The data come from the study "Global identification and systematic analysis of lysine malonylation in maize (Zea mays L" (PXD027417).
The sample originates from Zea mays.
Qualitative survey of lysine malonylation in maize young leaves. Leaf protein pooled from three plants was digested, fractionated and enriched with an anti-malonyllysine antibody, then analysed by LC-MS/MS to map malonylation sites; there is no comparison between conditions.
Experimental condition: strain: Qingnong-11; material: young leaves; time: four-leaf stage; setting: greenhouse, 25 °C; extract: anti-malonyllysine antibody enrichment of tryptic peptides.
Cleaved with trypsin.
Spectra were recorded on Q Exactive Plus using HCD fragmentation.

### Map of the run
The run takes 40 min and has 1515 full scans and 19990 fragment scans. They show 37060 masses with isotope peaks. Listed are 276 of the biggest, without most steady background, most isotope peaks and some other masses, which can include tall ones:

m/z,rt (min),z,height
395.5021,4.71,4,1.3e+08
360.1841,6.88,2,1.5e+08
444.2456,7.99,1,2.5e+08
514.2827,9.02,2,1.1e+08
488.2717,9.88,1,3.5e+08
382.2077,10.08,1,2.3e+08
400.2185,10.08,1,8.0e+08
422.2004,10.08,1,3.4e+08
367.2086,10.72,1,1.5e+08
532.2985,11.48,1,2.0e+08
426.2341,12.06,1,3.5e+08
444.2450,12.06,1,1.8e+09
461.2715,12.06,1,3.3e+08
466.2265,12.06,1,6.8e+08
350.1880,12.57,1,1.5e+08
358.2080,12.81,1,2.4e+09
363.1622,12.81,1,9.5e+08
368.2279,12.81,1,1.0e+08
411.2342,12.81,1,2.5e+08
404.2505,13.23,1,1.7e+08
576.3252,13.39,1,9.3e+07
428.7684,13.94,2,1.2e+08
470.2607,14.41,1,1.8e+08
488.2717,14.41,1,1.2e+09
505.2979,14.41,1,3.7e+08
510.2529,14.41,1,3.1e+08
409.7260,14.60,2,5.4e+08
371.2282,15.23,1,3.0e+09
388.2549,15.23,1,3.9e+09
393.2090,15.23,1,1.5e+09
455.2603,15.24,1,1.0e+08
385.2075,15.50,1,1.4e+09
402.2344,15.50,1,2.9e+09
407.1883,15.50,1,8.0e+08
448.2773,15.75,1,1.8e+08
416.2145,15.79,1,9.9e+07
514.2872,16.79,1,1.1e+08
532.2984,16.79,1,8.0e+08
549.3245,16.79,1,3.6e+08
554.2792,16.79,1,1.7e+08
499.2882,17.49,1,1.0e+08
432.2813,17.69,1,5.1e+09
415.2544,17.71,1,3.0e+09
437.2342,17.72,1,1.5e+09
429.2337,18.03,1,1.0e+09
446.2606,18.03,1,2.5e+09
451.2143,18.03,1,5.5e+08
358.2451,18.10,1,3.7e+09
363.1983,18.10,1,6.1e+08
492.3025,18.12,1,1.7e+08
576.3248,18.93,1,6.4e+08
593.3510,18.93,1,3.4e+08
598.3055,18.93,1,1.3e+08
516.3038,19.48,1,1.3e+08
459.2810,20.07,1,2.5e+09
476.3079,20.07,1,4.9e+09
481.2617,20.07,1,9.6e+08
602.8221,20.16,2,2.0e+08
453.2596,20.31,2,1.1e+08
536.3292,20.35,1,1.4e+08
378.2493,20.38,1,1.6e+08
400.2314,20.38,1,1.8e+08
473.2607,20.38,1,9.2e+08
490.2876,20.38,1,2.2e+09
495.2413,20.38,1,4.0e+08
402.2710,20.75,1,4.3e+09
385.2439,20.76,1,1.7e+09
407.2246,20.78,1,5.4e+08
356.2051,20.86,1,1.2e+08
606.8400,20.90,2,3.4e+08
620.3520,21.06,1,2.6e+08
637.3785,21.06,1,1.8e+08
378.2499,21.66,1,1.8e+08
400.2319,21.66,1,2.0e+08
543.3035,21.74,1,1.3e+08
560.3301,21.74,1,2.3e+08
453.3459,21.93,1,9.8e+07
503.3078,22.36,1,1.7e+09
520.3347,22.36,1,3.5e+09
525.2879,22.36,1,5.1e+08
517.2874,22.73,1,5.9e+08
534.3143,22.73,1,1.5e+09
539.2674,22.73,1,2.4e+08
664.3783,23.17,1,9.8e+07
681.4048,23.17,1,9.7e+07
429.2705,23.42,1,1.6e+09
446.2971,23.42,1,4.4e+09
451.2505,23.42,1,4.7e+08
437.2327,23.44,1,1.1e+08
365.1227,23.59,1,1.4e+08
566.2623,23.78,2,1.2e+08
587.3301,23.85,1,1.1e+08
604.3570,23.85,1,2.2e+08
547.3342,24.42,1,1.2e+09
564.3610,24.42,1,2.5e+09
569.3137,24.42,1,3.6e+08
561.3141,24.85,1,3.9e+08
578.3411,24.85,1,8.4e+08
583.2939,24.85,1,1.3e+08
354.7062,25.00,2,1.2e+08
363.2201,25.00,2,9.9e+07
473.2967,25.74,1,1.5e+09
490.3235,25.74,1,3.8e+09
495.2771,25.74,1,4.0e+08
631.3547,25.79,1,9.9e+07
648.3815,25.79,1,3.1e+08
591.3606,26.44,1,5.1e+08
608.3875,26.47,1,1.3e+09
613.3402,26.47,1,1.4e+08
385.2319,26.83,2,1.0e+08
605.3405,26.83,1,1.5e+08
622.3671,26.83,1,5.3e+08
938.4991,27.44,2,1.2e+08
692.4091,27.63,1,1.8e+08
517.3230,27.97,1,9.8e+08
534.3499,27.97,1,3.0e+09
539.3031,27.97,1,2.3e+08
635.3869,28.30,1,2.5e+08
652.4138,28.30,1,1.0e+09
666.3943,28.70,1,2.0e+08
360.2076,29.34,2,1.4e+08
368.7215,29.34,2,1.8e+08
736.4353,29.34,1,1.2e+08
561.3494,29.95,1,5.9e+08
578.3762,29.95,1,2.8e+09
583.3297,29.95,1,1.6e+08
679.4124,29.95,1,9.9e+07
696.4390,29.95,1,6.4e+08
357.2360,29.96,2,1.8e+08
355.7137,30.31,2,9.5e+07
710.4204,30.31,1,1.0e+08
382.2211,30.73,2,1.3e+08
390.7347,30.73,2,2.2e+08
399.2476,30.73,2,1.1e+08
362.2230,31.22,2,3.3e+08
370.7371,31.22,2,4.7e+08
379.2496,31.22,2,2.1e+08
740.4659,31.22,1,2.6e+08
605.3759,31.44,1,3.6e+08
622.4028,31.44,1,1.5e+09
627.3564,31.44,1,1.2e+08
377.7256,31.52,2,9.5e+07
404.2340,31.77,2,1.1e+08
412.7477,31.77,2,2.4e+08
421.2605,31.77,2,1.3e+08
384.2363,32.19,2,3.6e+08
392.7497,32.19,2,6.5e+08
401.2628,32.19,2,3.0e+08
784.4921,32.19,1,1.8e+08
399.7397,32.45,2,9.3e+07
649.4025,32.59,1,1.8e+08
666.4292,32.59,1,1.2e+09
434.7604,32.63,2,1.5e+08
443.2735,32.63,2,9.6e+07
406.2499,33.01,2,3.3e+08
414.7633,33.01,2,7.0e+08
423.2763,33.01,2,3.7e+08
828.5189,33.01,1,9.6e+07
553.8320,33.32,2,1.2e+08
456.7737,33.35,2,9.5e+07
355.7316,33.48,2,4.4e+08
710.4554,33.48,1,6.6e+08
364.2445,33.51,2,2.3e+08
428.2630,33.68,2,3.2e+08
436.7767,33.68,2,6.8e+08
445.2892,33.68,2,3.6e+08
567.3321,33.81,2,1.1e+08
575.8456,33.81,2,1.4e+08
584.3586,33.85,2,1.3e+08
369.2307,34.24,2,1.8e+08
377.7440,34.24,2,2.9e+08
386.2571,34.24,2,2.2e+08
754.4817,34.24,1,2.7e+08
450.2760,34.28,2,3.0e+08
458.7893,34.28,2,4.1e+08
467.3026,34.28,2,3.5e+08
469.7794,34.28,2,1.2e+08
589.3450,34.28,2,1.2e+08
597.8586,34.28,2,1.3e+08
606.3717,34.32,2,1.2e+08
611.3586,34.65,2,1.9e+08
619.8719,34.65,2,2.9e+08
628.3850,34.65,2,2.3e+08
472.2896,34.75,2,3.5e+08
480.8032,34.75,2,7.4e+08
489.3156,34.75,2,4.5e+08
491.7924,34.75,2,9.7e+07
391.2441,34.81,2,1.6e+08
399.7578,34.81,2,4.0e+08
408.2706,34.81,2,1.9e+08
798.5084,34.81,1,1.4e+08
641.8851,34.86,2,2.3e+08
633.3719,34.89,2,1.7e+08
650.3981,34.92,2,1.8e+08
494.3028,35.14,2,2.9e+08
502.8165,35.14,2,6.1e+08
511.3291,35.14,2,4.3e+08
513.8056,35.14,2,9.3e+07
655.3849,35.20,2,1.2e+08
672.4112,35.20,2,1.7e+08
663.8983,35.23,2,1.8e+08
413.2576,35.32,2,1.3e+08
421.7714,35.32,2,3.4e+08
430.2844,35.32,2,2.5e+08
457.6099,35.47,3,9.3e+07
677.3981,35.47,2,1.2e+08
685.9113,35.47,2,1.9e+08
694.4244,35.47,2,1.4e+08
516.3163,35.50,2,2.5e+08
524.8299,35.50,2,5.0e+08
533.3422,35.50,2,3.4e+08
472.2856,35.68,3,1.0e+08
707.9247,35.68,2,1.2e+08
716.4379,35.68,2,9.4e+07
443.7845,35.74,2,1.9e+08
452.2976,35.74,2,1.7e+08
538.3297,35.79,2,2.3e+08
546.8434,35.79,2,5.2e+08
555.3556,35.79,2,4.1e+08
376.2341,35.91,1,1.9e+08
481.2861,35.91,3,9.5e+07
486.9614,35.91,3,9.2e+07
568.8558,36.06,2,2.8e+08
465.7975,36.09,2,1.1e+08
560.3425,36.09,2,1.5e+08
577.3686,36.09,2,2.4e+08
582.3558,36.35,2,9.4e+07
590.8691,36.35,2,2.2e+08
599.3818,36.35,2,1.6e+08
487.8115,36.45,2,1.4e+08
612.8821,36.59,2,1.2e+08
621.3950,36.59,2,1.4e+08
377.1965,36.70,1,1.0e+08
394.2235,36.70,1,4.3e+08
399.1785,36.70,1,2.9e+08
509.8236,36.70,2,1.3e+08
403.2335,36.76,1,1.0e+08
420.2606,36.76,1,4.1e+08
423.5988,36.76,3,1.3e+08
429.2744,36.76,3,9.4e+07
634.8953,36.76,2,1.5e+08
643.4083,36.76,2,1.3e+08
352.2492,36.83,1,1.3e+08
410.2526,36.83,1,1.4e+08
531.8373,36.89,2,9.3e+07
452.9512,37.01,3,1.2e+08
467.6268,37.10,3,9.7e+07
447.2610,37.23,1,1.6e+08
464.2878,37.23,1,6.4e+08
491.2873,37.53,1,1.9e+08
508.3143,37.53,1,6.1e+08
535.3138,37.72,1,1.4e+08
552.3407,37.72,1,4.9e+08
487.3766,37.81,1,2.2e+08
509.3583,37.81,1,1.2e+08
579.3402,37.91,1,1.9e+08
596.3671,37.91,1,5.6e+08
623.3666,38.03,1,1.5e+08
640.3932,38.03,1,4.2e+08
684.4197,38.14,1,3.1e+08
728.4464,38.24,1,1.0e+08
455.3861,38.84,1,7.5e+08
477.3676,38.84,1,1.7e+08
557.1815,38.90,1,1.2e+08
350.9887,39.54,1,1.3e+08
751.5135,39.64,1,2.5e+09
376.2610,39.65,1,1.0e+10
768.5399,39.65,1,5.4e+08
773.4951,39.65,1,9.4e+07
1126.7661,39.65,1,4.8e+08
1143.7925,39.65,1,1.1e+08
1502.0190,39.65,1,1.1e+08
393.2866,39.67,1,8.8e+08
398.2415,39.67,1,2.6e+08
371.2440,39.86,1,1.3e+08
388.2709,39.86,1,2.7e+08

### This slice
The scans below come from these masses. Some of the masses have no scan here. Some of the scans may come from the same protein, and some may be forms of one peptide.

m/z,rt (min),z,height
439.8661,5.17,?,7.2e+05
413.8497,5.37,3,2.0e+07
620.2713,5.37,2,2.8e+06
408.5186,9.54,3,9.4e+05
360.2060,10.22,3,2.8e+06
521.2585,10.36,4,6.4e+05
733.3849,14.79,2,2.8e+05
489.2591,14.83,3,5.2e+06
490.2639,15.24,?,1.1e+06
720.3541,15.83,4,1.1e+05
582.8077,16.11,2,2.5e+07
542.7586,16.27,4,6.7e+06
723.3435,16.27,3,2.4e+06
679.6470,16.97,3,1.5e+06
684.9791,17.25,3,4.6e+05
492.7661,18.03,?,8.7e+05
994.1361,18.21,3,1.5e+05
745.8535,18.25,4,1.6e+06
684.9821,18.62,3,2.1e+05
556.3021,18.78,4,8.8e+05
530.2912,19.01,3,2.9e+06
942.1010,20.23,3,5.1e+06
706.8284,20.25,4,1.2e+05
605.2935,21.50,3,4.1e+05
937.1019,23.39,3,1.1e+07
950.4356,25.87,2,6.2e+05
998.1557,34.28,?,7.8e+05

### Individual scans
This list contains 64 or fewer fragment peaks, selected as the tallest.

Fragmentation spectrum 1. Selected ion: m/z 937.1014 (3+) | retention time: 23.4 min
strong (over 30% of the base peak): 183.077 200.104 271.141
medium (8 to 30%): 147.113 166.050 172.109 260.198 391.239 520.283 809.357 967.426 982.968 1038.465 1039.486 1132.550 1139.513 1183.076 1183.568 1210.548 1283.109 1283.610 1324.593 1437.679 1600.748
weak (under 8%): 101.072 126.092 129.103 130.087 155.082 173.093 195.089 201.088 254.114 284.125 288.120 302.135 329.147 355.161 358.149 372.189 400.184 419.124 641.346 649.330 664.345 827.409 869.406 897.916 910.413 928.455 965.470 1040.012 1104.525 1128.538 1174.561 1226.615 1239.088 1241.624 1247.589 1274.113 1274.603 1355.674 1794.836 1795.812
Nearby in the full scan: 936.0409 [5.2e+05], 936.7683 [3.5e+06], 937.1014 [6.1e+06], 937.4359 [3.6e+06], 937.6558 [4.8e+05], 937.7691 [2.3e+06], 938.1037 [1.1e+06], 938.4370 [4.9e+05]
Fragment ions:
147.113: y1 +K
260.198: y2 +I
391.239: y3 +M
520.283: y4 +E
649.330: y5 +E
809.357: y6 +C[Carbamidomethyl]
910.413: y7 +T
967.426: y8 +G
1038.465: y9 +A
1139.513: y10 +T
1210.548: y11 +A
1324.593: y12 +N
1437.679: y13 +L
1600.748: y14 +Y
869.406: y15²⁺ +H
1794.836: y16 +G
897.916: y16²⁺
200.104: b2 +AQ
271.141: b3 +A
400.184: b4 +E
129.103: y1-H2O
130.087: y1-NH3
183.077: b2-NH3
254.114: b3-NH3
172.109: a2
372.189: a4
155.082: int(AT-H2O)
173.093: int(AT)
195.089: int(GH)
201.088: int(AE)
284.125: int(AET-H2O)
288.120: int(ETG)
302.135: int(AET)
329.147: int(QAE)
358.149: int(GHY)
419.124: int(C[Carbamidomethyl]EE)
101.072: Imm-Q
1795.812: y16+i
Proposed peptide: AQAETGEIK[Malonyl]GHYLNATAGTC[Carbamidomethyl]EEMIK isolated at M+1
Confidence: good
Close rivals: none
Source protein: Ribulose bisphosphate carboxylase large chain (rbcL, P00874)

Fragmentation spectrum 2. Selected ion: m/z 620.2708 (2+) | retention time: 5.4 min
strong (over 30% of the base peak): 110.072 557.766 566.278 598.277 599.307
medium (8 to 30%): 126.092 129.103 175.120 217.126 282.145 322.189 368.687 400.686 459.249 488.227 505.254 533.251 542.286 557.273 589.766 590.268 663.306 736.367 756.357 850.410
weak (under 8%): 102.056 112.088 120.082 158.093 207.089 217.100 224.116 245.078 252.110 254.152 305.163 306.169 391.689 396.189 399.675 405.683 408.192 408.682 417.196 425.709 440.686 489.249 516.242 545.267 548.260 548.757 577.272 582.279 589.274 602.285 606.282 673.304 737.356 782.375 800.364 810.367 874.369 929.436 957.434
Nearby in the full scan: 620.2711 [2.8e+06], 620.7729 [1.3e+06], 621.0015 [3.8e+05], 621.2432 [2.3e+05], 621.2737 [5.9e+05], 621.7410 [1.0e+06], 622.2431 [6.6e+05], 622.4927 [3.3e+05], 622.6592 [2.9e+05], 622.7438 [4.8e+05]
Fragment ions:
175.120: y1 +R
322.189: y2 +F
459.249: y3 +H
606.282: y4 +M[Oxidation]
663.306: y5 +G
800.364: y6 +H
400.686: y6²⁺
158.093: y1-NH3
305.163: y2-NH3
542.286: y4-CH4SO
599.307: y5-CH4SO
736.367: y6-CH4SO
368.687: y6-CH4SO²⁺
850.410: y7-CH4SO
110.072: Imm-H
112.088: Imm-R-NH3
120.082: Imm-F
Proposed peptide: [Gln->pyro-Glu]-QK[Malonyl]NHGM[Oxidation]HFR
Confidence: firm
Close rivals: none
Source protein: Ribulose bisphosphate carboxylase large chain (rbcL, P00874)

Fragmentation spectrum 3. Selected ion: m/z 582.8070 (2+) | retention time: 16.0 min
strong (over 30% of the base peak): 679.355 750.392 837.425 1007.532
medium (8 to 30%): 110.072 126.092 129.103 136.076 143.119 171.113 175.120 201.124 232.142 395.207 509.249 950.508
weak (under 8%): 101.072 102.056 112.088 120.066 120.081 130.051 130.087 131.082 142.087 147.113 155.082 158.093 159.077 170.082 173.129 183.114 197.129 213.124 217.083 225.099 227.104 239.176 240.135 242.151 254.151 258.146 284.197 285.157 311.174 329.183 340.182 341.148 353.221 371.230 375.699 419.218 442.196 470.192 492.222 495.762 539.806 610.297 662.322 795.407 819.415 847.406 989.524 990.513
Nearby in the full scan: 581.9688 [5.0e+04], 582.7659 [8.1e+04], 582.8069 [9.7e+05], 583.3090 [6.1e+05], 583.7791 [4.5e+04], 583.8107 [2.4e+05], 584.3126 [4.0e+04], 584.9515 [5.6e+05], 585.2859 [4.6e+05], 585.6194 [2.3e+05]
Fragment ions:
175.120: y1 +R
232.142: y2 +G
395.207: y3 +Y
509.249: y4 +N
171.113: b2 +LG
284.197: b3 +L
371.230: b4 +S
158.093: y1-NH3
492.222: y4-NH3
353.221: b4-H2O
143.119: a2
240.135: int(GLS-H2O)
258.146: int(GLS)
329.183: int(GLSA)
112.088: Imm-R-NH3
136.076: Imm-Y
Proposed peptide: LGLSAK[Malonyl]NYGR
Confidence: firm
Close rivals: none
Source protein: Ribulose bisphosphate carboxylase large chain (rbcL, P00874)

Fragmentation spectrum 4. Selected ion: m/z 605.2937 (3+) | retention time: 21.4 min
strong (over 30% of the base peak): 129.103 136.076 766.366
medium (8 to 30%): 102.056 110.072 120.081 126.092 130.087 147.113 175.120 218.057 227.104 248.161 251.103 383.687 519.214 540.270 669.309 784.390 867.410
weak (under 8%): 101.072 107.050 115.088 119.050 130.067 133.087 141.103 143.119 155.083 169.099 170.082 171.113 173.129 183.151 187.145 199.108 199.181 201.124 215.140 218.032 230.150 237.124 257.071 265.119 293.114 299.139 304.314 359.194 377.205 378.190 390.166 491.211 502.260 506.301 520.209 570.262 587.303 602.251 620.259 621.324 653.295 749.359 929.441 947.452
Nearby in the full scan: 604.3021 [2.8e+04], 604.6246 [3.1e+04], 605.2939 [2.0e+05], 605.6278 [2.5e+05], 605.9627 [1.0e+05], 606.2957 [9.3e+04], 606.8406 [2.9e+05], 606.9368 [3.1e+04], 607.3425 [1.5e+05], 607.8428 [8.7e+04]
Fragment ions:
147.113: y1 +K
248.161: y2 +T
377.205: y3 +E
540.270: y4 +Y
669.309: y5 +E
766.366: y6 +P
383.687: y6²⁺
867.410: y7 +T
621.324: b5
784.390: b6 +Y
947.452: b7 +Y
129.103: y1-H2O
130.087: y1-NH3
230.150: y2-H2O
359.194: y3-H2O
390.166: b3-NH3
502.260: b4-H2O
929.441: b7-H2O
251.103: a2
171.113: int(TP-CO)
187.145: int(LT-CO)
199.108: int(TP)
215.140: int(LT)
227.104: int(PE)
237.124: int(TY-CO)
265.119: int(TY)
293.114: int(EY)
491.211: int(YTPE)
506.301: int(YKLT)
519.214: int(PEYE)
620.259: int(PEYET)
102.056: Imm-E
136.076: Imm-Y
520.209: int(PEYE)+i
Proposed peptide: DYKLTYYTPEYETK
Confidence: firm
Close rivals: none
Source protein: Ribulose bisphosphate carboxylase large chain (rbcL, P00874)

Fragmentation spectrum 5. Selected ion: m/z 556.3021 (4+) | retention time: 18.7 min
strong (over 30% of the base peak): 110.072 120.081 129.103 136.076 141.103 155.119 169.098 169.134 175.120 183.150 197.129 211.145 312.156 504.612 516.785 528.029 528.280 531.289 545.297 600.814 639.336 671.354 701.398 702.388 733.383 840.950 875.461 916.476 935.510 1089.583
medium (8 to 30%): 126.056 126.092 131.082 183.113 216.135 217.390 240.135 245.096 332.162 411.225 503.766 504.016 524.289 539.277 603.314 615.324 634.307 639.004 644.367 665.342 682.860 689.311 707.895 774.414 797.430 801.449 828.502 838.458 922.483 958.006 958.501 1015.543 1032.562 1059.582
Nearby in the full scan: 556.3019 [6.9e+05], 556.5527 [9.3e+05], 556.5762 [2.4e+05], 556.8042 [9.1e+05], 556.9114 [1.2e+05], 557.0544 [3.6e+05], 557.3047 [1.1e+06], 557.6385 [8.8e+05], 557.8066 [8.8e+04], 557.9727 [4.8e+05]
Fragment ions:
175.120: y1 +R
531.289: y4 +QVE
644.367: y5 +I
701.398: y6 +G
838.458: y7 +H
935.510: y8 +P
1032.562: y9 +P
516.785: y9²⁺
1089.583: y10 +G
545.297: y10²⁺
682.860: y12²⁺ +FQ
733.383: y13²⁺ +T
797.430: y14²⁺ +K
840.950: y15²⁺ +S
922.483: y16²⁺ +Y
615.324: y16³⁺
958.006: y17²⁺ +A
639.004: y17³⁺
671.354: y18³⁺ +P
503.766: y18⁴⁺
528.029: y19⁴⁺ +P
211.145: b2 +IP
1015.543: y9-NH3
600.814: y11-NH3²⁺
524.289: b5-H2O
183.150: a2
141.103: int(PA-CO)
169.098: int(PA)
216.135: int(SK)
332.162: int(PAY)
110.072: Imm-H
120.081: Imm-F
136.076: Imm-Y
504.016: y18⁴⁺+i
528.280: y19⁴⁺+i
639.336: y17³⁺+i
958.501: y17²⁺+i
Proposed peptide: IPPAYSKTFQGPPHGIQVER
Confidence: firm
Close rivals: none
Source protein: Ribulose bisphosphate carboxylase large chain (rbcL, P00874)

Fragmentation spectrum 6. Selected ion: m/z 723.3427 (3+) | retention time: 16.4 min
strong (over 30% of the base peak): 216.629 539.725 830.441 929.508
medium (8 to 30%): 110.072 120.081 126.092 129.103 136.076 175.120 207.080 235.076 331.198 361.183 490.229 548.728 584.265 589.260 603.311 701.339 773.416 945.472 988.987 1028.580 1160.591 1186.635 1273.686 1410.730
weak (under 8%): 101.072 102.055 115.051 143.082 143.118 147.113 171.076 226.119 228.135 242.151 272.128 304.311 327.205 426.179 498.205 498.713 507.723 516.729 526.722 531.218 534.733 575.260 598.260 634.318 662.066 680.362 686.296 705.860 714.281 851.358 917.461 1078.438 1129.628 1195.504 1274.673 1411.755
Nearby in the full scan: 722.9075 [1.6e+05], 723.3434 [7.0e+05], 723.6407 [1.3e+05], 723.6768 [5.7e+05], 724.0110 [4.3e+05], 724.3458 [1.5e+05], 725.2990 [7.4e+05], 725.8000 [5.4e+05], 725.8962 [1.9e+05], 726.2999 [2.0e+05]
Fragment ions:
175.120: y1 +R
361.183: y3 +GE
490.229: y4 +E
603.311: y5 +L
235.076: b2 +M[Oxidation]S
714.281: b7
851.358: b8 +H
426.179: b8²⁺
498.205: b10²⁺ +SG
548.728: b11²⁺ +T
1195.504: b12 +V
598.260: b12²⁺
171.076: b2-CH4SO
1078.438: b11-H2O
539.725: b11-H2O²⁺
589.260: b12-H2O²⁺
207.080: a2
686.296: a7
102.055: Imm-E
110.072: Imm-H
498.713: b10²⁺+i
Proposed peptide: M[Oxidation]SGGDHIHSGTVVGK[Malonyl]LEGER
Confidence: firm
Close rivals: none
Source protein: Ribulose bisphosphate carboxylase large chain (rbcL, P00874)

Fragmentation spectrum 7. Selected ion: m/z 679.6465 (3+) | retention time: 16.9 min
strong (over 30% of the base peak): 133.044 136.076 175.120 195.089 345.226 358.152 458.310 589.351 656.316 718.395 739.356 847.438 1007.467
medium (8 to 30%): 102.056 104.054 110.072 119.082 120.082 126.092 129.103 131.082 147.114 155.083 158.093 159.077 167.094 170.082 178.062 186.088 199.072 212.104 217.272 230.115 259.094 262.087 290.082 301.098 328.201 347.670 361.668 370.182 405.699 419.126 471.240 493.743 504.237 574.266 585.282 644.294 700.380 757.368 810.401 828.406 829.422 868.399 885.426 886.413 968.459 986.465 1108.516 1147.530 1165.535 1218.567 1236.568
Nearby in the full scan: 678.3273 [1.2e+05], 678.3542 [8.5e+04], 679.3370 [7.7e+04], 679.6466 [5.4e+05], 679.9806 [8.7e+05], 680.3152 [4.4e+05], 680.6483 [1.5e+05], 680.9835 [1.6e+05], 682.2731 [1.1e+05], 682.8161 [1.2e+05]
Fragment ions:
175.120: y1 +R
195.089: b2 +GH
358.152: b3 +Y
471.240: b4 +L
585.282: b5 +N
656.316: b6 +A
757.368: b7 +T
828.406: b8 +A
885.426: b9 +G
986.465: b10 +T
493.743: b10²⁺
158.093: y1-NH3
739.356: b7-H2O
370.182: b7-H2O²⁺
810.401: b8-H2O
405.699: b8-H2O²⁺
868.399: b9-NH3
968.459: b10-H2O
167.094: a2
212.104: int(TAG-H2O)
230.115: int(TAG)
419.126: int(C[Carbamidomethyl]EE)
102.056: Imm-E
104.054: Imm-M
110.072: Imm-H
133.044: Imm-C(cam)
136.076: Imm-Y
Proposed peptide: GHYLNATAGTC[Carbamidomethyl]EEMIK[Malonyl]R
Confidence: firm
Close rivals: none
Source protein: Ribulose bisphosphate carboxylase large chain (rbcL, P00874)

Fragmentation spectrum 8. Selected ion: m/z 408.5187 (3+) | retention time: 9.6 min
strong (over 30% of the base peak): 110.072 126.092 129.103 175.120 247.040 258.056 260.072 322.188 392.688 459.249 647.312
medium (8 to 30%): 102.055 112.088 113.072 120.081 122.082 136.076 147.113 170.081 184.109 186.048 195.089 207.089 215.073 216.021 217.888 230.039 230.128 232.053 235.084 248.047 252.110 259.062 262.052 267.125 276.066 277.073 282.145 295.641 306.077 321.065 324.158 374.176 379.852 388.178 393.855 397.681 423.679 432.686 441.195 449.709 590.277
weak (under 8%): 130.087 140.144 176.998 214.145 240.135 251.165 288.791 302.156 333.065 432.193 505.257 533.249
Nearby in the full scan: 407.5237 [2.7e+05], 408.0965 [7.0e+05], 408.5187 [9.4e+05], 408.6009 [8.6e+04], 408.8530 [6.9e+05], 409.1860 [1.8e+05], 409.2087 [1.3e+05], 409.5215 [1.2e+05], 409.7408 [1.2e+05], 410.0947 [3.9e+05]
Relative to scan 2, this peptide measures about 15.99 Da lighter. The peaks in common include scan 2's y1, y2 and y3. Shifted by that mass, divided by the ion's charge: scan 2's y5 to 647.312, y6²⁺ to 392.688.
Fragment ions:
175.120: y1 +R
322.188: y2 +F
459.249: y3 +H
230.128: y3²⁺
647.312: y5 +GM
324.158: y5²⁺
392.688: y6²⁺ +H
449.709: y7²⁺ +N
441.195: y7-NH3²⁺
110.072: Imm-H
112.088: Imm-R-NH3
120.081: Imm-F
Proposed peptide: [Gln->pyro-Glu]-QK[Malonyl]NHGMHFR
Confidence: firm
Close rivals: none
Source protein: Ribulose bisphosphate carboxylase large chain (rbcL, P00874)

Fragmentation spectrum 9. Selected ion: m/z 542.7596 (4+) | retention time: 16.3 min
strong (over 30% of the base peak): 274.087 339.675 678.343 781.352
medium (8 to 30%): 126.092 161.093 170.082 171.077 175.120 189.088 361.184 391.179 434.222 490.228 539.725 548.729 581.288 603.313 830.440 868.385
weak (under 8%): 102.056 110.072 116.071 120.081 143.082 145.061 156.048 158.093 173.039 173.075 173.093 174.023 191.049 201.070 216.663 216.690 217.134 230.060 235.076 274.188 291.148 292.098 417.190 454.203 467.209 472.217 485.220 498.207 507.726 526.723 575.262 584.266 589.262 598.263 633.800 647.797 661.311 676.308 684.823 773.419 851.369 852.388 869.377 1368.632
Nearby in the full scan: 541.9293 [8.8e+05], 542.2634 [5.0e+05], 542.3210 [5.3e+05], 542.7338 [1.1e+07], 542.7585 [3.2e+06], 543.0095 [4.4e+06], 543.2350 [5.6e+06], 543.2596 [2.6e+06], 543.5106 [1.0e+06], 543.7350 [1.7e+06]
The same neutral mass as scan 6, at another charge and at about the same time. Shared peaks include that scan's b2, b10²⁺, b11²⁺, b12²⁺, y1, y3, y4 and y5.
Fragment ions:
175.120: y1 +R
361.184: y3 +GE
490.228: y4 +E
603.313: y5 +L
235.076: b2 +M[Oxidation]S
292.098: b3 +G
498.207: b10²⁺
548.729: b11²⁺ +T
598.263: b12²⁺ +V
647.797: b13²⁺ +V
676.308: b14²⁺ +G
158.093: y1-NH3
472.217: y4-H2O
171.077: b2-CH4SO
274.087: b3-H2O
539.725: b11-H2O²⁺
589.262: b12-H2O²⁺
102.056: Imm-E
110.072: Imm-H
Proposed peptide: M[Oxidation]SGGDHIHSGTVVGK[Malonyl]LEGER
Confidence: firm
Close rivals: none
Source protein: Ribulose bisphosphate carboxylase large chain (rbcL, P00874)

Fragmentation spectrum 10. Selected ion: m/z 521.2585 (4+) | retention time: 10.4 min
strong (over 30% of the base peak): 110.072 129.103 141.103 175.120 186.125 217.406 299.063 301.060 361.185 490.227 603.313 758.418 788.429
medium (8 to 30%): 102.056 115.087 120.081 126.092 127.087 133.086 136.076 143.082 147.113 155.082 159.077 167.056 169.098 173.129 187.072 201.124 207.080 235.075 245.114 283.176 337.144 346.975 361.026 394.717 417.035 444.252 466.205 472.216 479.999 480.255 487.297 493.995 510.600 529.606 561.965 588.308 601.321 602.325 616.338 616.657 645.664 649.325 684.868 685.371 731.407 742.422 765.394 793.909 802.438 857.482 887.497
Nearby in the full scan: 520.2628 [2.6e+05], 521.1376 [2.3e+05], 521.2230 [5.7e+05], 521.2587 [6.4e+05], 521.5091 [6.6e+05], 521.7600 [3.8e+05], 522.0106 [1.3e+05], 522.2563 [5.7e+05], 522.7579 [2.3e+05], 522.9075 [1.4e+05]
Against scan 6, the neutral mass is about 86.00 Da lighter. Recurring here: scan 6's b2, y1, y3, y4 and y5.
Fragment ions:
175.120: y1 +R
361.185: y3 +GE
490.227: y4 +E
603.313: y5 +L
731.407: y6 +K
788.429: y7 +G
394.717: y7²⁺
887.497: y8 +V
444.252: y8²⁺
616.338: y12²⁺
684.868: y13²⁺ +H
616.657: y18³⁺
645.664: y19³⁺ +S
235.075: b2 +M[Oxidation]S
472.216: y4-H2O
207.080: a2
102.056: Imm-E
110.072: Imm-H
685.371: y13²⁺+i
Proposed peptide: M[Oxidation]SGGDHIHSGTVVGKLEGER
Confidence: firm
Close rivals: none
Source protein: Ribulose bisphosphate carboxylase large chain (rbcL, P00874)

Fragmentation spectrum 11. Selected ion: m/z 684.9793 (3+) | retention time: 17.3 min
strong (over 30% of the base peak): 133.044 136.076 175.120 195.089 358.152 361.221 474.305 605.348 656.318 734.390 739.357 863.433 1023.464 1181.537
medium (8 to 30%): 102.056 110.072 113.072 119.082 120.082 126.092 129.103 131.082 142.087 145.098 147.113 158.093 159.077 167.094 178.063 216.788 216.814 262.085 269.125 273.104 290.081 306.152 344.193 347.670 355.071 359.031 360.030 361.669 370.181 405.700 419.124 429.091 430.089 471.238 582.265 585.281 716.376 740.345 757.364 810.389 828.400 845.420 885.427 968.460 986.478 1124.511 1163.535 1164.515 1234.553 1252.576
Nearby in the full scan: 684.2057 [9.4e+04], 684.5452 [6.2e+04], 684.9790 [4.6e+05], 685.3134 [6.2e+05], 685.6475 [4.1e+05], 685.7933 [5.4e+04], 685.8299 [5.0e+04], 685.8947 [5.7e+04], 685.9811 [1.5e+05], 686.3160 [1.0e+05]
Compared with scan 7, this peptide measures about 16.00 Da heavier. The peaks in common include scan 7's b4, b5, b6, b7, b8, b9, b10 and y1.
Fragment ions:
175.120: y1 +R
195.089: b2 +GH
358.152: b3 +Y
471.238: b4 +L
585.281: b5 +N
656.318: b6 +A
757.364: b7 +T
828.400: b8 +A
885.427: b9 +G
986.478: b10 +T
158.093: y1-NH3
739.357: b7-H2O
740.345: b7-NH3
370.181: b7-H2O²⁺
810.389: b8-H2O
405.700: b8-H2O²⁺
968.460: b10-H2O
167.094: a2
419.124: int(C[Carbamidomethyl]EE)
102.056: Imm-E
110.072: Imm-H
133.044: Imm-C(cam)
136.076: Imm-Y
Proposed peptide: GHYLNATAGTC[Carbamidomethyl]EEM[Oxidation]IK[Malonyl]R
Confidence: firm
Close rivals: none
Source protein: Ribulose bisphosphate carboxylase large chain (rbcL, P00874)

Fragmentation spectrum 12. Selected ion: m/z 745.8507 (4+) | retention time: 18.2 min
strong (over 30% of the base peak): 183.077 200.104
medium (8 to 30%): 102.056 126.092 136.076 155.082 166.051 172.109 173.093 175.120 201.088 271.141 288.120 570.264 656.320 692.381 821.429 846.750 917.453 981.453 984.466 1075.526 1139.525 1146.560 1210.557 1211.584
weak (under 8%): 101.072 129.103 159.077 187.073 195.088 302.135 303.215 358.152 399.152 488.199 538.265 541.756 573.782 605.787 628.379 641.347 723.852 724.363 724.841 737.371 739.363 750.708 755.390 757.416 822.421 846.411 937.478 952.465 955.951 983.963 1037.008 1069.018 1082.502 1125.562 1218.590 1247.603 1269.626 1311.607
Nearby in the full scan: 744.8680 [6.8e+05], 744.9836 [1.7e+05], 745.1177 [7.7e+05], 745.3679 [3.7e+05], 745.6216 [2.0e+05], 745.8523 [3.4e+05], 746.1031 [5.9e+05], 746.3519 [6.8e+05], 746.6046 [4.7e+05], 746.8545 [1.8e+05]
Fragment ions:
175.120: y1 +R
303.215: y2 +K
692.381: y5 +EM[Oxidation]I
821.429: y6 +E
981.453: y7 +C[Carbamidomethyl]
1082.502: y8 +T
541.756: y8²⁺
1139.525: y9 +G
570.264: y9²⁺
1210.557: y10 +A
605.787: y10²⁺
1311.607: y11 +T
983.963: y17²⁺
200.104: b2 +AQ
271.141: b3 +A
628.379: y5-CH4SO
757.416: y6-CH4SO
917.453: y7-CH4SO
1075.526: y9-CH4SO
538.265: y9-CH4SO²⁺
1146.560: y10-CH4SO
573.782: y10-CH4SO²⁺
1247.603: y11-CH4SO
183.077: b2-NH3
172.109: a2
155.082: int(AT-H2O)
159.077: int(TG)
173.093: int(AT)
187.073: int(GE)
195.088: int(GH)
201.088: int(AE)
288.120: int(ETG)
302.135: int(AET)
358.152: int(GHY)
101.072: Imm-Q
102.056: Imm-E
136.076: Imm-Y
822.421: y6+i
984.466: y17²⁺+i
Proposed peptide: AQAETGEIK[Malonyl]GHYLNATAGTC[Carbamidomethyl]EEM[Oxidation]IKR
Confidence: good
Close rivals: none
Source protein: Ribulose bisphosphate carboxylase large chain (rbcL, P00874)

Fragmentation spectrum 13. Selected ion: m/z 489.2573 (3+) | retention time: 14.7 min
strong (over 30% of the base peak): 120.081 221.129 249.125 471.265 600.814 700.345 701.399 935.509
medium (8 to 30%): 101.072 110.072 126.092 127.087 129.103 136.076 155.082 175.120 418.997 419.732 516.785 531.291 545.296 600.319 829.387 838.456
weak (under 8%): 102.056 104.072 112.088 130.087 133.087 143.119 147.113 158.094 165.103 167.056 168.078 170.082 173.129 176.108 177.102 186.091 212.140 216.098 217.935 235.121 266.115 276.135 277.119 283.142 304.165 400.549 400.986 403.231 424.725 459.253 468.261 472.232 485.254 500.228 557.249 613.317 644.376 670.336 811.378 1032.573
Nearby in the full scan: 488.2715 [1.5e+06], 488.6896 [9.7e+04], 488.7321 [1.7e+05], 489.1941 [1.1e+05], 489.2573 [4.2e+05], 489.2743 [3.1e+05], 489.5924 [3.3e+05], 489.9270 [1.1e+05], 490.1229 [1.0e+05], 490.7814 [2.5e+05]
Compared with scan 5, the neutral mass is about 756.43 Da lighter. Shared peaks include scan 5's y1, y4, y5, y6, y7, y9, y9²⁺ and y10²⁺.
Fragment ions:
175.120: y1 +R
304.165: y2 +E
403.231: y3 +V
531.291: y4 +Q
644.376: y5 +I
701.399: y6 +G
838.456: y7 +H
419.732: y7²⁺
468.261: y8²⁺ +P
1032.573: y9 +P
516.785: y9²⁺
545.296: y10²⁺ +G
249.125: b2 +TF
158.094: y1-NH3
600.319: y11-H2O²⁺
600.814: y11-NH3²⁺
221.129: a2
127.087: int(GP-CO)
155.082: int(GP)
186.091: int(QG)
235.121: int(PH)
276.135: int(FQ)
283.142: int(QGP)
101.072: Imm-Q
102.056: Imm-E
110.072: Imm-H
112.088: Imm-R-NH3
120.081: Imm-F
Proposed peptide: TFQGPPHGIQVER
Confidence: firm
Close rivals: none
Source protein: Ribulose bisphosphate carboxylase large chain (rbcL, P00874)

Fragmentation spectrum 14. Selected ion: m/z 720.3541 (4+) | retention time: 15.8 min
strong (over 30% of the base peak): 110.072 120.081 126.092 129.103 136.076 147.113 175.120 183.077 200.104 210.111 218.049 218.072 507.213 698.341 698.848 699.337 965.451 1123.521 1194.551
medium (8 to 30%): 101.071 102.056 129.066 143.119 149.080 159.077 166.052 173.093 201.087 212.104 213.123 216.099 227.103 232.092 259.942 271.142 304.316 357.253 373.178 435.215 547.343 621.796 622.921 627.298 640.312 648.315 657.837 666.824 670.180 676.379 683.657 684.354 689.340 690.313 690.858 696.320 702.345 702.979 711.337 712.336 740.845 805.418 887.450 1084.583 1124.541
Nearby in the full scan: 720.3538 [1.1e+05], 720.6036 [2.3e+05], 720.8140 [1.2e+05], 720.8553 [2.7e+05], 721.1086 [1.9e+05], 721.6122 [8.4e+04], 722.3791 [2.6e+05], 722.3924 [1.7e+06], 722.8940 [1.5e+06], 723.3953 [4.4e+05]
Against scan 12, the neutral mass is about 101.99 Da lighter. Recurring here: scan 12's b2, b3 and y1.
Fragment ions:
175.120: y1 +R
547.343: y4 +MIK
676.379: y5 +E
805.418: y6 +E
965.451: y7 +C[Carbamidomethyl]
1123.521: y9 +GT
1194.551: y10 +A
648.315: y11²⁺ +T
740.845: y13²⁺ +NA
200.104: b2 +AQ
271.142: b3 +A
183.077: b2-NH3
690.858: b13-H2O²⁺
101.071: Imm-Q
102.056: Imm-E
110.072: Imm-H
136.076: Imm-Y
1124.541: y9+i
Proposed peptide: AQAETGEIKGHYLNATAGTC[Carbamidomethyl]EEMIKR
Confidence: good
Close rivals: none
Source protein: Ribulose bisphosphate carboxylase large chain (rbcL, P00874)

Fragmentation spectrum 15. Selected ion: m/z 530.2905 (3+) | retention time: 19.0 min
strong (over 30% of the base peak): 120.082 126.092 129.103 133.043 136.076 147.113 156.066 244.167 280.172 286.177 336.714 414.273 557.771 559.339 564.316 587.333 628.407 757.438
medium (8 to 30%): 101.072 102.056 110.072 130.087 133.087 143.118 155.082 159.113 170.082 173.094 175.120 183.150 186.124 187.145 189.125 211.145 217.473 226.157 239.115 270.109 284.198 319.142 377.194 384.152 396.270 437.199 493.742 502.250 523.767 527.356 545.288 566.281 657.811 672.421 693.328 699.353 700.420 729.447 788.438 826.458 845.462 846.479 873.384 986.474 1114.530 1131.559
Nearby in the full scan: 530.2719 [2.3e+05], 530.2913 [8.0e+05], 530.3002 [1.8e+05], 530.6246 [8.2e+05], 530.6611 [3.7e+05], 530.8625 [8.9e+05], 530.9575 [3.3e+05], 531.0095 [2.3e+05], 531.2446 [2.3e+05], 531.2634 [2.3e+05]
Fragment ions:
147.113: y1 +K
244.167: y2 +P
286.177: y4²⁺ +IK[Malonyl]
377.194: b3 +YGR
587.333: b5 +PL
700.420: b6 +L
757.438: b7 +G
129.103: y1-H2O
130.087: y1-NH3
226.157: y2-H2O
559.339: a5
672.421: a6
729.447: a7
284.198: int(LLG)
133.043: Imm-C(cam)
136.076: Imm-Y
Proposed peptide: YGRPLLGC[Carbamidomethyl]TIK[Malonyl]PK
Confidence: firm
Close rivals: none
Source protein: Ribulose bisphosphate carboxylase large chain (rbcL, P00874)

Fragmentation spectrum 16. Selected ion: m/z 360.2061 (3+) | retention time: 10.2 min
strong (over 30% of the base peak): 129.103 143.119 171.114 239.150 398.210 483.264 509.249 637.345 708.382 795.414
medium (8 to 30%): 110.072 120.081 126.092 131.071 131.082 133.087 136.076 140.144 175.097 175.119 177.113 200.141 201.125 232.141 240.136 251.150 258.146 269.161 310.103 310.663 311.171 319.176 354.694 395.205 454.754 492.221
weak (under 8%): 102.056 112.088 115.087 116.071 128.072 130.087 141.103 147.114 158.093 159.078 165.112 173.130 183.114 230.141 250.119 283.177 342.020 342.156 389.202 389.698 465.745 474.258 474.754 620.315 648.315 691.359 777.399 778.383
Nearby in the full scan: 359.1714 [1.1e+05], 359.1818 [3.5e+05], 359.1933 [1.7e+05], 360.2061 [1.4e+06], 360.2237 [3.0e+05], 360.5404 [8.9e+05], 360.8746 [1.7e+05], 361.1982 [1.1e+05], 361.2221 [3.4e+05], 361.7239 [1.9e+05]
Compared with scan 3, the neutral mass is about 86.00 Da lighter. Recurring here: scan 3's b2, y1, y2, y3 and y4.
Fragment ions:
175.119: y1 +R
232.141: y2 +G
395.205: y3 +Y
509.249: y4 +N
637.345: y5 +K
319.176: y5²⁺
708.382: y6 +A
354.694: y6²⁺
795.414: y7 +S
398.210: y7²⁺
454.754: y8²⁺ +L
483.264: y9²⁺ +G
171.114: b2 +LG
158.093: y1-NH3
492.221: y4-NH3
620.315: y5-NH3
310.663: y5-NH3²⁺
691.359: y6-NH3
777.399: y7-H2O
778.383: y7-NH3
389.202: y7-H2O²⁺
389.698: y7-NH3²⁺
474.258: y9-H2O²⁺
474.754: y9-NH3²⁺
143.119: a2
131.082: int(SA-CO)
159.078: int(SA)
173.130: int(LS-CO)
183.114: int(LS-H2O)
200.141: int(AK)
201.125: int(LS)
240.136: int(GLS-H2O)
258.146: int(GLS)
112.088: Imm-R-NH3
136.076: Imm-Y
Proposed peptide: LGLSAKNYGR
Confidence: firm
Close rivals: none
Source protein: Ribulose bisphosphate carboxylase large chain (rbcL, P00874)

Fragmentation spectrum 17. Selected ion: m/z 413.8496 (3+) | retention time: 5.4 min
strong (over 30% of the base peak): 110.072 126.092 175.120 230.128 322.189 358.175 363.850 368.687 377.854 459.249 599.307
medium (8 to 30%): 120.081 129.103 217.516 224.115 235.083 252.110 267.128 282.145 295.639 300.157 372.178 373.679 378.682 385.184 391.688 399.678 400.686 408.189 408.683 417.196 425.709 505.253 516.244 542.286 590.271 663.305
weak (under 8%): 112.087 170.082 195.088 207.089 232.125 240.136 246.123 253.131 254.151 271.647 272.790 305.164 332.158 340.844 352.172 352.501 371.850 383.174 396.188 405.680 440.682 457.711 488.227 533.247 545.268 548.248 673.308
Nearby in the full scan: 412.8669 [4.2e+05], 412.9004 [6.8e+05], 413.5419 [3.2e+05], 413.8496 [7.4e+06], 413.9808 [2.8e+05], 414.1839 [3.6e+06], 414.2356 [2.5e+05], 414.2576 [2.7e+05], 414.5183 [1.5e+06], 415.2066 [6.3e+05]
Same neutral mass as scan 2, in a different charge state and at about the same time. The peaks in common include that scan's y1, y2, y3, y5 and y6²⁺.
Fragment ions:
175.120: y1 +R
322.189: y2 +F
459.249: y3 +H
230.128: y3²⁺
663.305: y5 +GM[Oxidation]
332.158: y5²⁺
400.686: y6²⁺ +H
457.711: y7²⁺ +N
305.164: y2-NH3
542.286: y4-CH4SO
599.307: y5-CH4SO
300.157: y5-CH4SO²⁺
368.687: y6-CH4SO²⁺
425.709: y7-CH4SO²⁺
110.072: Imm-H
112.087: Imm-R-NH3
120.081: Imm-F
Proposed peptide: [Gln->pyro-Glu]-QK[Malonyl]NHGM[Oxidation]HFR
Confidence: firm
Close rivals: none
Source protein: Ribulose bisphosphate carboxylase large chain (rbcL, P00874)

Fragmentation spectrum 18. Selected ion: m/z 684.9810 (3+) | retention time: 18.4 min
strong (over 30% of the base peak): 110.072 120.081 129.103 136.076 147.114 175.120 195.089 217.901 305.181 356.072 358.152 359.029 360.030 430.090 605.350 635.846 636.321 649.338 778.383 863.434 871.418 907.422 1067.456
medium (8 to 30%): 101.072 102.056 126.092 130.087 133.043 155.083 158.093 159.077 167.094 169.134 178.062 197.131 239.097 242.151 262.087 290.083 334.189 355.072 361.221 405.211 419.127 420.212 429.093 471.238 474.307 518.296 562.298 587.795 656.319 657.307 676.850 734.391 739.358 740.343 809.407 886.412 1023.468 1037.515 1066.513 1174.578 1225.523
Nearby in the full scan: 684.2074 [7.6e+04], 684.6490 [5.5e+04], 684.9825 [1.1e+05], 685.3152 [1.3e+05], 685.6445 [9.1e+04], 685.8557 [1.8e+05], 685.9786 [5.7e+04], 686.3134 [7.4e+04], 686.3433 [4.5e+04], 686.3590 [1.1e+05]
Same precursor as scan 11. Recurring here: that scan's b2, b3, b4, b6 and y1.
Fragment ions:
175.120: y1 +R
649.338: y4 +M[Oxidation]IK[Malonyl]
778.383: y5 +E
907.422: y6 +E
1067.456: y7 +C[Carbamidomethyl]
1225.523: y9 +GT
195.089: b2 +GH
358.152: b3 +Y
471.238: b4 +L
656.319: b6 +NA
158.093: y1-NH3
739.358: b7-H2O
740.343: b7-NH3
167.094: a2
419.127: int(C[Carbamidomethyl]EE)
102.056: Imm-E
110.072: Imm-H
133.043: Imm-C(cam)
136.076: Imm-Y
Proposed peptide: GHYLNATAGTC[Carbamidomethyl]EEM[Oxidation]IK[Malonyl]R
Confidence: firm
Close rivals: none
Source protein: Ribulose bisphosphate carboxylase large chain (rbcL, P00874)

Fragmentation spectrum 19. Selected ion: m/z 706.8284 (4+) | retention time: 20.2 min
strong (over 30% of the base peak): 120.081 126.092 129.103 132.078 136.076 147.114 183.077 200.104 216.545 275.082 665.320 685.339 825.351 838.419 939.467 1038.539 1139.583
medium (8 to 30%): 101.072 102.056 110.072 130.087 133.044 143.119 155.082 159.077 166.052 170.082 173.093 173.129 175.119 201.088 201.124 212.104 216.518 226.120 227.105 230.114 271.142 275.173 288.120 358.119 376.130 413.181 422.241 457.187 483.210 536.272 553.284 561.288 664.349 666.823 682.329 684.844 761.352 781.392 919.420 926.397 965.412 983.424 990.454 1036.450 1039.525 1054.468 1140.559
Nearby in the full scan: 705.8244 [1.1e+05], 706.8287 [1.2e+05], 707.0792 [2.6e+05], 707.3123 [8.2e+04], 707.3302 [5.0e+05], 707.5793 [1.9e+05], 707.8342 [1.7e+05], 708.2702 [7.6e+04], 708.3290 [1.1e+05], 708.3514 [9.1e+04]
Against scan 12, the neutral mass is about 156.09 Da lighter. The peaks in common include scan 12's b2 and b3. Shifted by that mass: that scan's y7 to 825.351 (y6 here), y8 to 926.397 (y7 here), y9 to 983.424 (y8 here), y10 to 1054.468 (y9 here).
Fragment ions:
147.114: y1 +K
536.272: y4 +EM[Oxidation]I
665.320: y5 +E
825.351: y6 +C[Carbamidomethyl]
413.181: y6²⁺
926.397: y7 +T
983.424: y8 +G
1054.468: y9 +A
200.104: b2 +AQ
271.142: b3 +A
129.103: y1-H2O
130.087: y1-NH3
761.352: y6-CH4SO
919.420: y8-CH4SO
965.412: y8-H2O
990.454: y9-CH4SO
1036.450: y9-H2O
183.077: b2-NH3
212.104: int(TAG-H2O)
230.114: int(TAG)
288.120: int(ETG)
101.072: Imm-Q
102.056: Imm-E
110.072: Imm-H
133.044: Imm-C(cam)
136.076: Imm-Y
Proposed peptide: AQAETGEIK[Malonyl]GHYLNATAGTC[Carbamidomethyl]EEM[Oxidation]IK
Confidence: good
Close rivals: none
Source protein: Ribulose bisphosphate carboxylase large chain (rbcL, P00874)

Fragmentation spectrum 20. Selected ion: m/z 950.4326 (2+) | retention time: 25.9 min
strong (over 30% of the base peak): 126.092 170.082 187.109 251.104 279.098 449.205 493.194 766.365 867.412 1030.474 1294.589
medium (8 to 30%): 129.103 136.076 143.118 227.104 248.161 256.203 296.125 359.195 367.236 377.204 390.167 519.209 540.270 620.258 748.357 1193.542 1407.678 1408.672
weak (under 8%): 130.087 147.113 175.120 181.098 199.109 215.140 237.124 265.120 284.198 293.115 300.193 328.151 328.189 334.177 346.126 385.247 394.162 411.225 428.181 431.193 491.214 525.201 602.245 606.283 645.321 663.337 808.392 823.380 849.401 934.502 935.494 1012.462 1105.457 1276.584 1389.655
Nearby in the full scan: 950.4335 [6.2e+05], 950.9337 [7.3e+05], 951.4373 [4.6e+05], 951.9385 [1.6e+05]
Compared with scan 4, the neutral mass is about 85.99 Da heavier. The peaks in common include that scan's y1, y2, y3, y4, y6 and y7.
Fragment ions:
147.113: y1 +K
248.161: y2 +T
377.204: y3 +E
540.270: y4 +Y
766.365: y6 +PE
867.412: y7 +T
1030.474: y8 +Y
1193.542: y9 +Y
1294.589: y10 +T
1407.678: y11 +L
279.098: b2 +DY
493.194: b3 +K[Malonyl]
606.283: b4 +L
129.103: y1-H2O
130.087: y1-NH3
359.195: y3-H2O
748.357: y6-H2O
849.401: y7-H2O
1012.462: y8-H2O
1276.584: y10-H2O
1389.655: y11-H2O
251.104: a2
181.098: int(TP-H2O)
199.109: int(TP)
215.140: int(LT)
227.104: int(PE)
237.124: int(TY-CO)
265.120: int(TY)
293.115: int(EY)
300.193: int(K[Malonyl]L-CO)
328.151: int(TPE)
328.189: int(K[Malonyl]L)
390.167: int(PEY)
394.162: int(YET)
428.181: int(TYY)
491.214: int(YTPE)
519.209: int(PEYE)
620.258: int(PEYET)
136.076: Imm-Y
1408.672: y11+i
Proposed peptide: DYK[Malonyl]LTYYTPEYETK
Confidence: firm
Close rivals: none
Source protein: Ribulose bisphosphate carboxylase large chain (rbcL, P00874)

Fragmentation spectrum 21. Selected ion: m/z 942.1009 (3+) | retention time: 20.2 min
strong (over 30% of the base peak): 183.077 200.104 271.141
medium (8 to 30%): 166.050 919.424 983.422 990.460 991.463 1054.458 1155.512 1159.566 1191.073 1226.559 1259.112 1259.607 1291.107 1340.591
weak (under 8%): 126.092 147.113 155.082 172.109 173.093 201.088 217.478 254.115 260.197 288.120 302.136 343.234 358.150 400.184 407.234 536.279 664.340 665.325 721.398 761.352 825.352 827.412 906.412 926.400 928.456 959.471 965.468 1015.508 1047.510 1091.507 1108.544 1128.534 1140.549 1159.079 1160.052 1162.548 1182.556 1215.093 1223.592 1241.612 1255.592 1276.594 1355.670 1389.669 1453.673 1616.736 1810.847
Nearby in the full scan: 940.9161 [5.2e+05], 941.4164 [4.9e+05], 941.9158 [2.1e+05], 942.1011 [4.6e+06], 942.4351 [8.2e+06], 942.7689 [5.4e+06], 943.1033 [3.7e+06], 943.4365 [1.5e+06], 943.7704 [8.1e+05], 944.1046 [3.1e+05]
Same neutral mass as scan 19, at another charge and at about the same time. The peaks in common include that scan's b3, y1, y4, y5, y6, y7, y8 and y9.
Fragment ions:
147.113: y1 +K
260.197: y2 +I
407.234: y3 +M[Oxidation]
536.279: y4 +E
665.325: y5 +E
825.352: y6 +C[Carbamidomethyl]
926.400: y7 +T
983.422: y8 +G
1054.458: y9 +A
1155.512: y10 +T
1226.559: y11 +A
1340.591: y12 +N
1453.673: y13 +L
1616.736: y14 +Y
1162.548: y20²⁺
200.104: b2 +AQ
271.141: b3 +A
400.184: b4 +E
343.234: y3-CH4SO
761.352: y6-CH4SO
919.424: y8-CH4SO
990.460: y9-CH4SO
1091.507: y10-CH4SO
1276.594: y12-CH4SO
1389.669: y13-CH4SO
183.077: b2-NH3
254.115: b3-NH3
991.463: b19-H2O²⁺
172.109: a2
155.082: int(AT-H2O)
173.093: int(AT)
201.088: int(AE)
288.120: int(ETG)
302.136: int(AET)
358.150: int(GHY)
Proposed peptide: AQAETGEIK[Malonyl]GHYLNATAGTC[Carbamidomethyl]EEM[Oxidation]IK
Confidence: firm
Close rivals: none
Source protein: Ribulose bisphosphate carboxylase large chain (rbcL, P00874)

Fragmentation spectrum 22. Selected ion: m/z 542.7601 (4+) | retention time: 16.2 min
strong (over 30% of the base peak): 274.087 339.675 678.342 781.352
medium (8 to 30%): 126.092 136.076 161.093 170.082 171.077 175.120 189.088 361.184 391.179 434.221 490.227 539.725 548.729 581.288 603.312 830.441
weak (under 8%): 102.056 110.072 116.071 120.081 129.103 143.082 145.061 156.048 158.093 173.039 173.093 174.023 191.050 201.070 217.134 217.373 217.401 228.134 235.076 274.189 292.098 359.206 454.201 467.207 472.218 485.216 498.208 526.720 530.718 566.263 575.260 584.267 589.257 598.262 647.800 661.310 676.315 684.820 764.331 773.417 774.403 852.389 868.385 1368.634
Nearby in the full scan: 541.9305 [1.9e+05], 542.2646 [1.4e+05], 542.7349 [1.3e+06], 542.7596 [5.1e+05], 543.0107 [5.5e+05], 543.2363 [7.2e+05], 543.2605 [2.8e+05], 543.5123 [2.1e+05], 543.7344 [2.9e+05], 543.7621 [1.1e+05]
Same precursor as scan 9 and at about the same time. Shared peaks include scan 9's b11²⁺, b12²⁺, b13²⁺, b14²⁺, y1, y3, y4 and y5.
Fragment ions:
175.120: y1 +R
361.184: y3 +GE
490.227: y4 +E
603.312: y5 +L
235.076: b2 +M[Oxidation]S
292.098: b3 +G
498.208: b10²⁺
548.729: b11²⁺ +T
598.262: b12²⁺ +V
647.800: b13²⁺ +V
676.315: b14²⁺ +G
158.093: y1-NH3
472.218: y4-H2O
171.077: b2-CH4SO
274.087: b3-H2O
539.725: b11-H2O²⁺
589.257: b12-H2O²⁺
102.056: Imm-E
110.072: Imm-H
Proposed peptide: M[Oxidation]SGGDHIHSGTVVGK[Malonyl]LEGER
Confidence: firm
Close rivals: none
Source protein: Ribulose bisphosphate carboxylase large chain (rbcL, P00874)

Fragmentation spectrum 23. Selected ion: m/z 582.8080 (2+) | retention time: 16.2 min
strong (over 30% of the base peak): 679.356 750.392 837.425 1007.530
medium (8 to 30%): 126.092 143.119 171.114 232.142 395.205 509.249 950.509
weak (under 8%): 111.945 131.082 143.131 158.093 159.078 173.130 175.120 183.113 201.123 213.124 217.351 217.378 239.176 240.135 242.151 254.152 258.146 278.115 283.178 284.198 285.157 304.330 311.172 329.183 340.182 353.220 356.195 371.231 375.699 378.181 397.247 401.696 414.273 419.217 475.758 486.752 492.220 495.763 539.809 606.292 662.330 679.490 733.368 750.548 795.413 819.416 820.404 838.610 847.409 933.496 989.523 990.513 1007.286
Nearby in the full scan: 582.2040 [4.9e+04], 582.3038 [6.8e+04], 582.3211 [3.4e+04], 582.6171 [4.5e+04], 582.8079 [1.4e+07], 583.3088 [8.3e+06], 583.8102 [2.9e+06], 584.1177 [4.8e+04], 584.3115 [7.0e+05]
The same precursor as scan 3 and at about the same time. Shared peaks include that scan's b2, b3, b4, y1, y2, y3 and y4.
Fragment ions:
175.120: y1 +R
232.142: y2 +G
395.205: y3 +Y
509.249: y4 +N
171.114: b2 +LG
284.198: b3 +L
371.231: b4 +S
158.093: y1-NH3
378.181: y3-NH3
492.220: y4-NH3
353.220: b4-H2O
486.752: b9-H2O²⁺
143.119: a2
240.135: int(GLS-H2O)
258.146: int(GLS)
329.183: int(GLSA)
Proposed peptide: LGLSAK[Malonyl]NYGR
Confidence: firm
Close rivals: none
Source protein: Ribulose bisphosphate carboxylase large chain (rbcL, P00874)

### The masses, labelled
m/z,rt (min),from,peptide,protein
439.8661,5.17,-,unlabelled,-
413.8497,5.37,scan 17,[Gln->pyro-Glu]-QK[Malonyl]NHGM[Oxidation]HFR,rbcL
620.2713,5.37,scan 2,[Gln->pyro-Glu]-QK[Malonyl]NHGM[Oxidation]HFR,rbcL
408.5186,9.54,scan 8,[Gln->pyro-Glu]-QK[Malonyl]NHGMHFR,rbcL
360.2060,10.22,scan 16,LGLSAKNYGR,rbcL
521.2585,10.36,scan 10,M[Oxidation]SGGDHIHSGTVVGKLEGER,rbcL
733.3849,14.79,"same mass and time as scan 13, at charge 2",TFQGPPHGIQVER,rbcL
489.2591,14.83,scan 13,TFQGPPHGIQVER,rbcL
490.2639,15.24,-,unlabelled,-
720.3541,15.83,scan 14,AQAETGEIKGHYLNATAGTC[Carbamidomethyl]EEMIKR,rbcL
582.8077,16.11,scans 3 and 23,LGLSAK[Malonyl]NYGR,rbcL
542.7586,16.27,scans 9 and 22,M[Oxidation]SGGDHIHSGTVVGK[Malonyl]LEGER,rbcL
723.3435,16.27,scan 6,M[Oxidation]SGGDHIHSGTVVGK[Malonyl]LEGER,rbcL
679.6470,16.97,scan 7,GHYLNATAGTC[Carbamidomethyl]EEMIK[Malonyl]R,rbcL
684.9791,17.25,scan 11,GHYLNATAGTC[Carbamidomethyl]EEM[Oxidation]IK[Malonyl]R,rbcL
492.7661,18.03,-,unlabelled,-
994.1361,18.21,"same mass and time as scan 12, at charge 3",AQAETGEIK[Malonyl]GHYLNATAGTC[Carbamidomethyl]EEM[Oxidation]IKR,rbcL
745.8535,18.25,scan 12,AQAETGEIK[Malonyl]GHYLNATAGTC[Carbamidomethyl]EEM[Oxidation]IKR,rbcL
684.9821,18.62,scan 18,GHYLNATAGTC[Carbamidomethyl]EEM[Oxidation]IK[Malonyl]R,rbcL
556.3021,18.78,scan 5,IPPAYSKTFQGPPHGIQVER,rbcL
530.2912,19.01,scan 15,YGRPLLGC[Carbamidomethyl]TIK[Malonyl]PK,rbcL
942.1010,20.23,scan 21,AQAETGEIK[Malonyl]GHYLNATAGTC[Carbamidomethyl]EEM[Oxidation]IK,rbcL
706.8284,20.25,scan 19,AQAETGEIK[Malonyl]GHYLNATAGTC[Carbamidomethyl]EEM[Oxidation]IK,rbcL
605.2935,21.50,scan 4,DYKLTYYTPEYETK,rbcL
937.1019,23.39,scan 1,AQAETGEIK[Malonyl]GHYLNATAGTC[Carbamidomethyl]EEMIK isolated at M+1,rbcL
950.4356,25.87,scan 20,DYK[Malonyl]LTYYTPEYETK,rbcL
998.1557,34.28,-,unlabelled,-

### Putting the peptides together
- Scans 1, 2, 3, 4, 5, 6, 7, 8, 9, 10, 11, 12, 13, 14, 15, 16, 17, 18, 19, 20, 21, 22 and 23: 10 peptides of Ribulose bisphosphate carboxylase large chain (rbcL, P00874). These scans cover residues 19-32, 140-159, 165-187, 228-253, 304-312 and 320-339 of its 476 residues.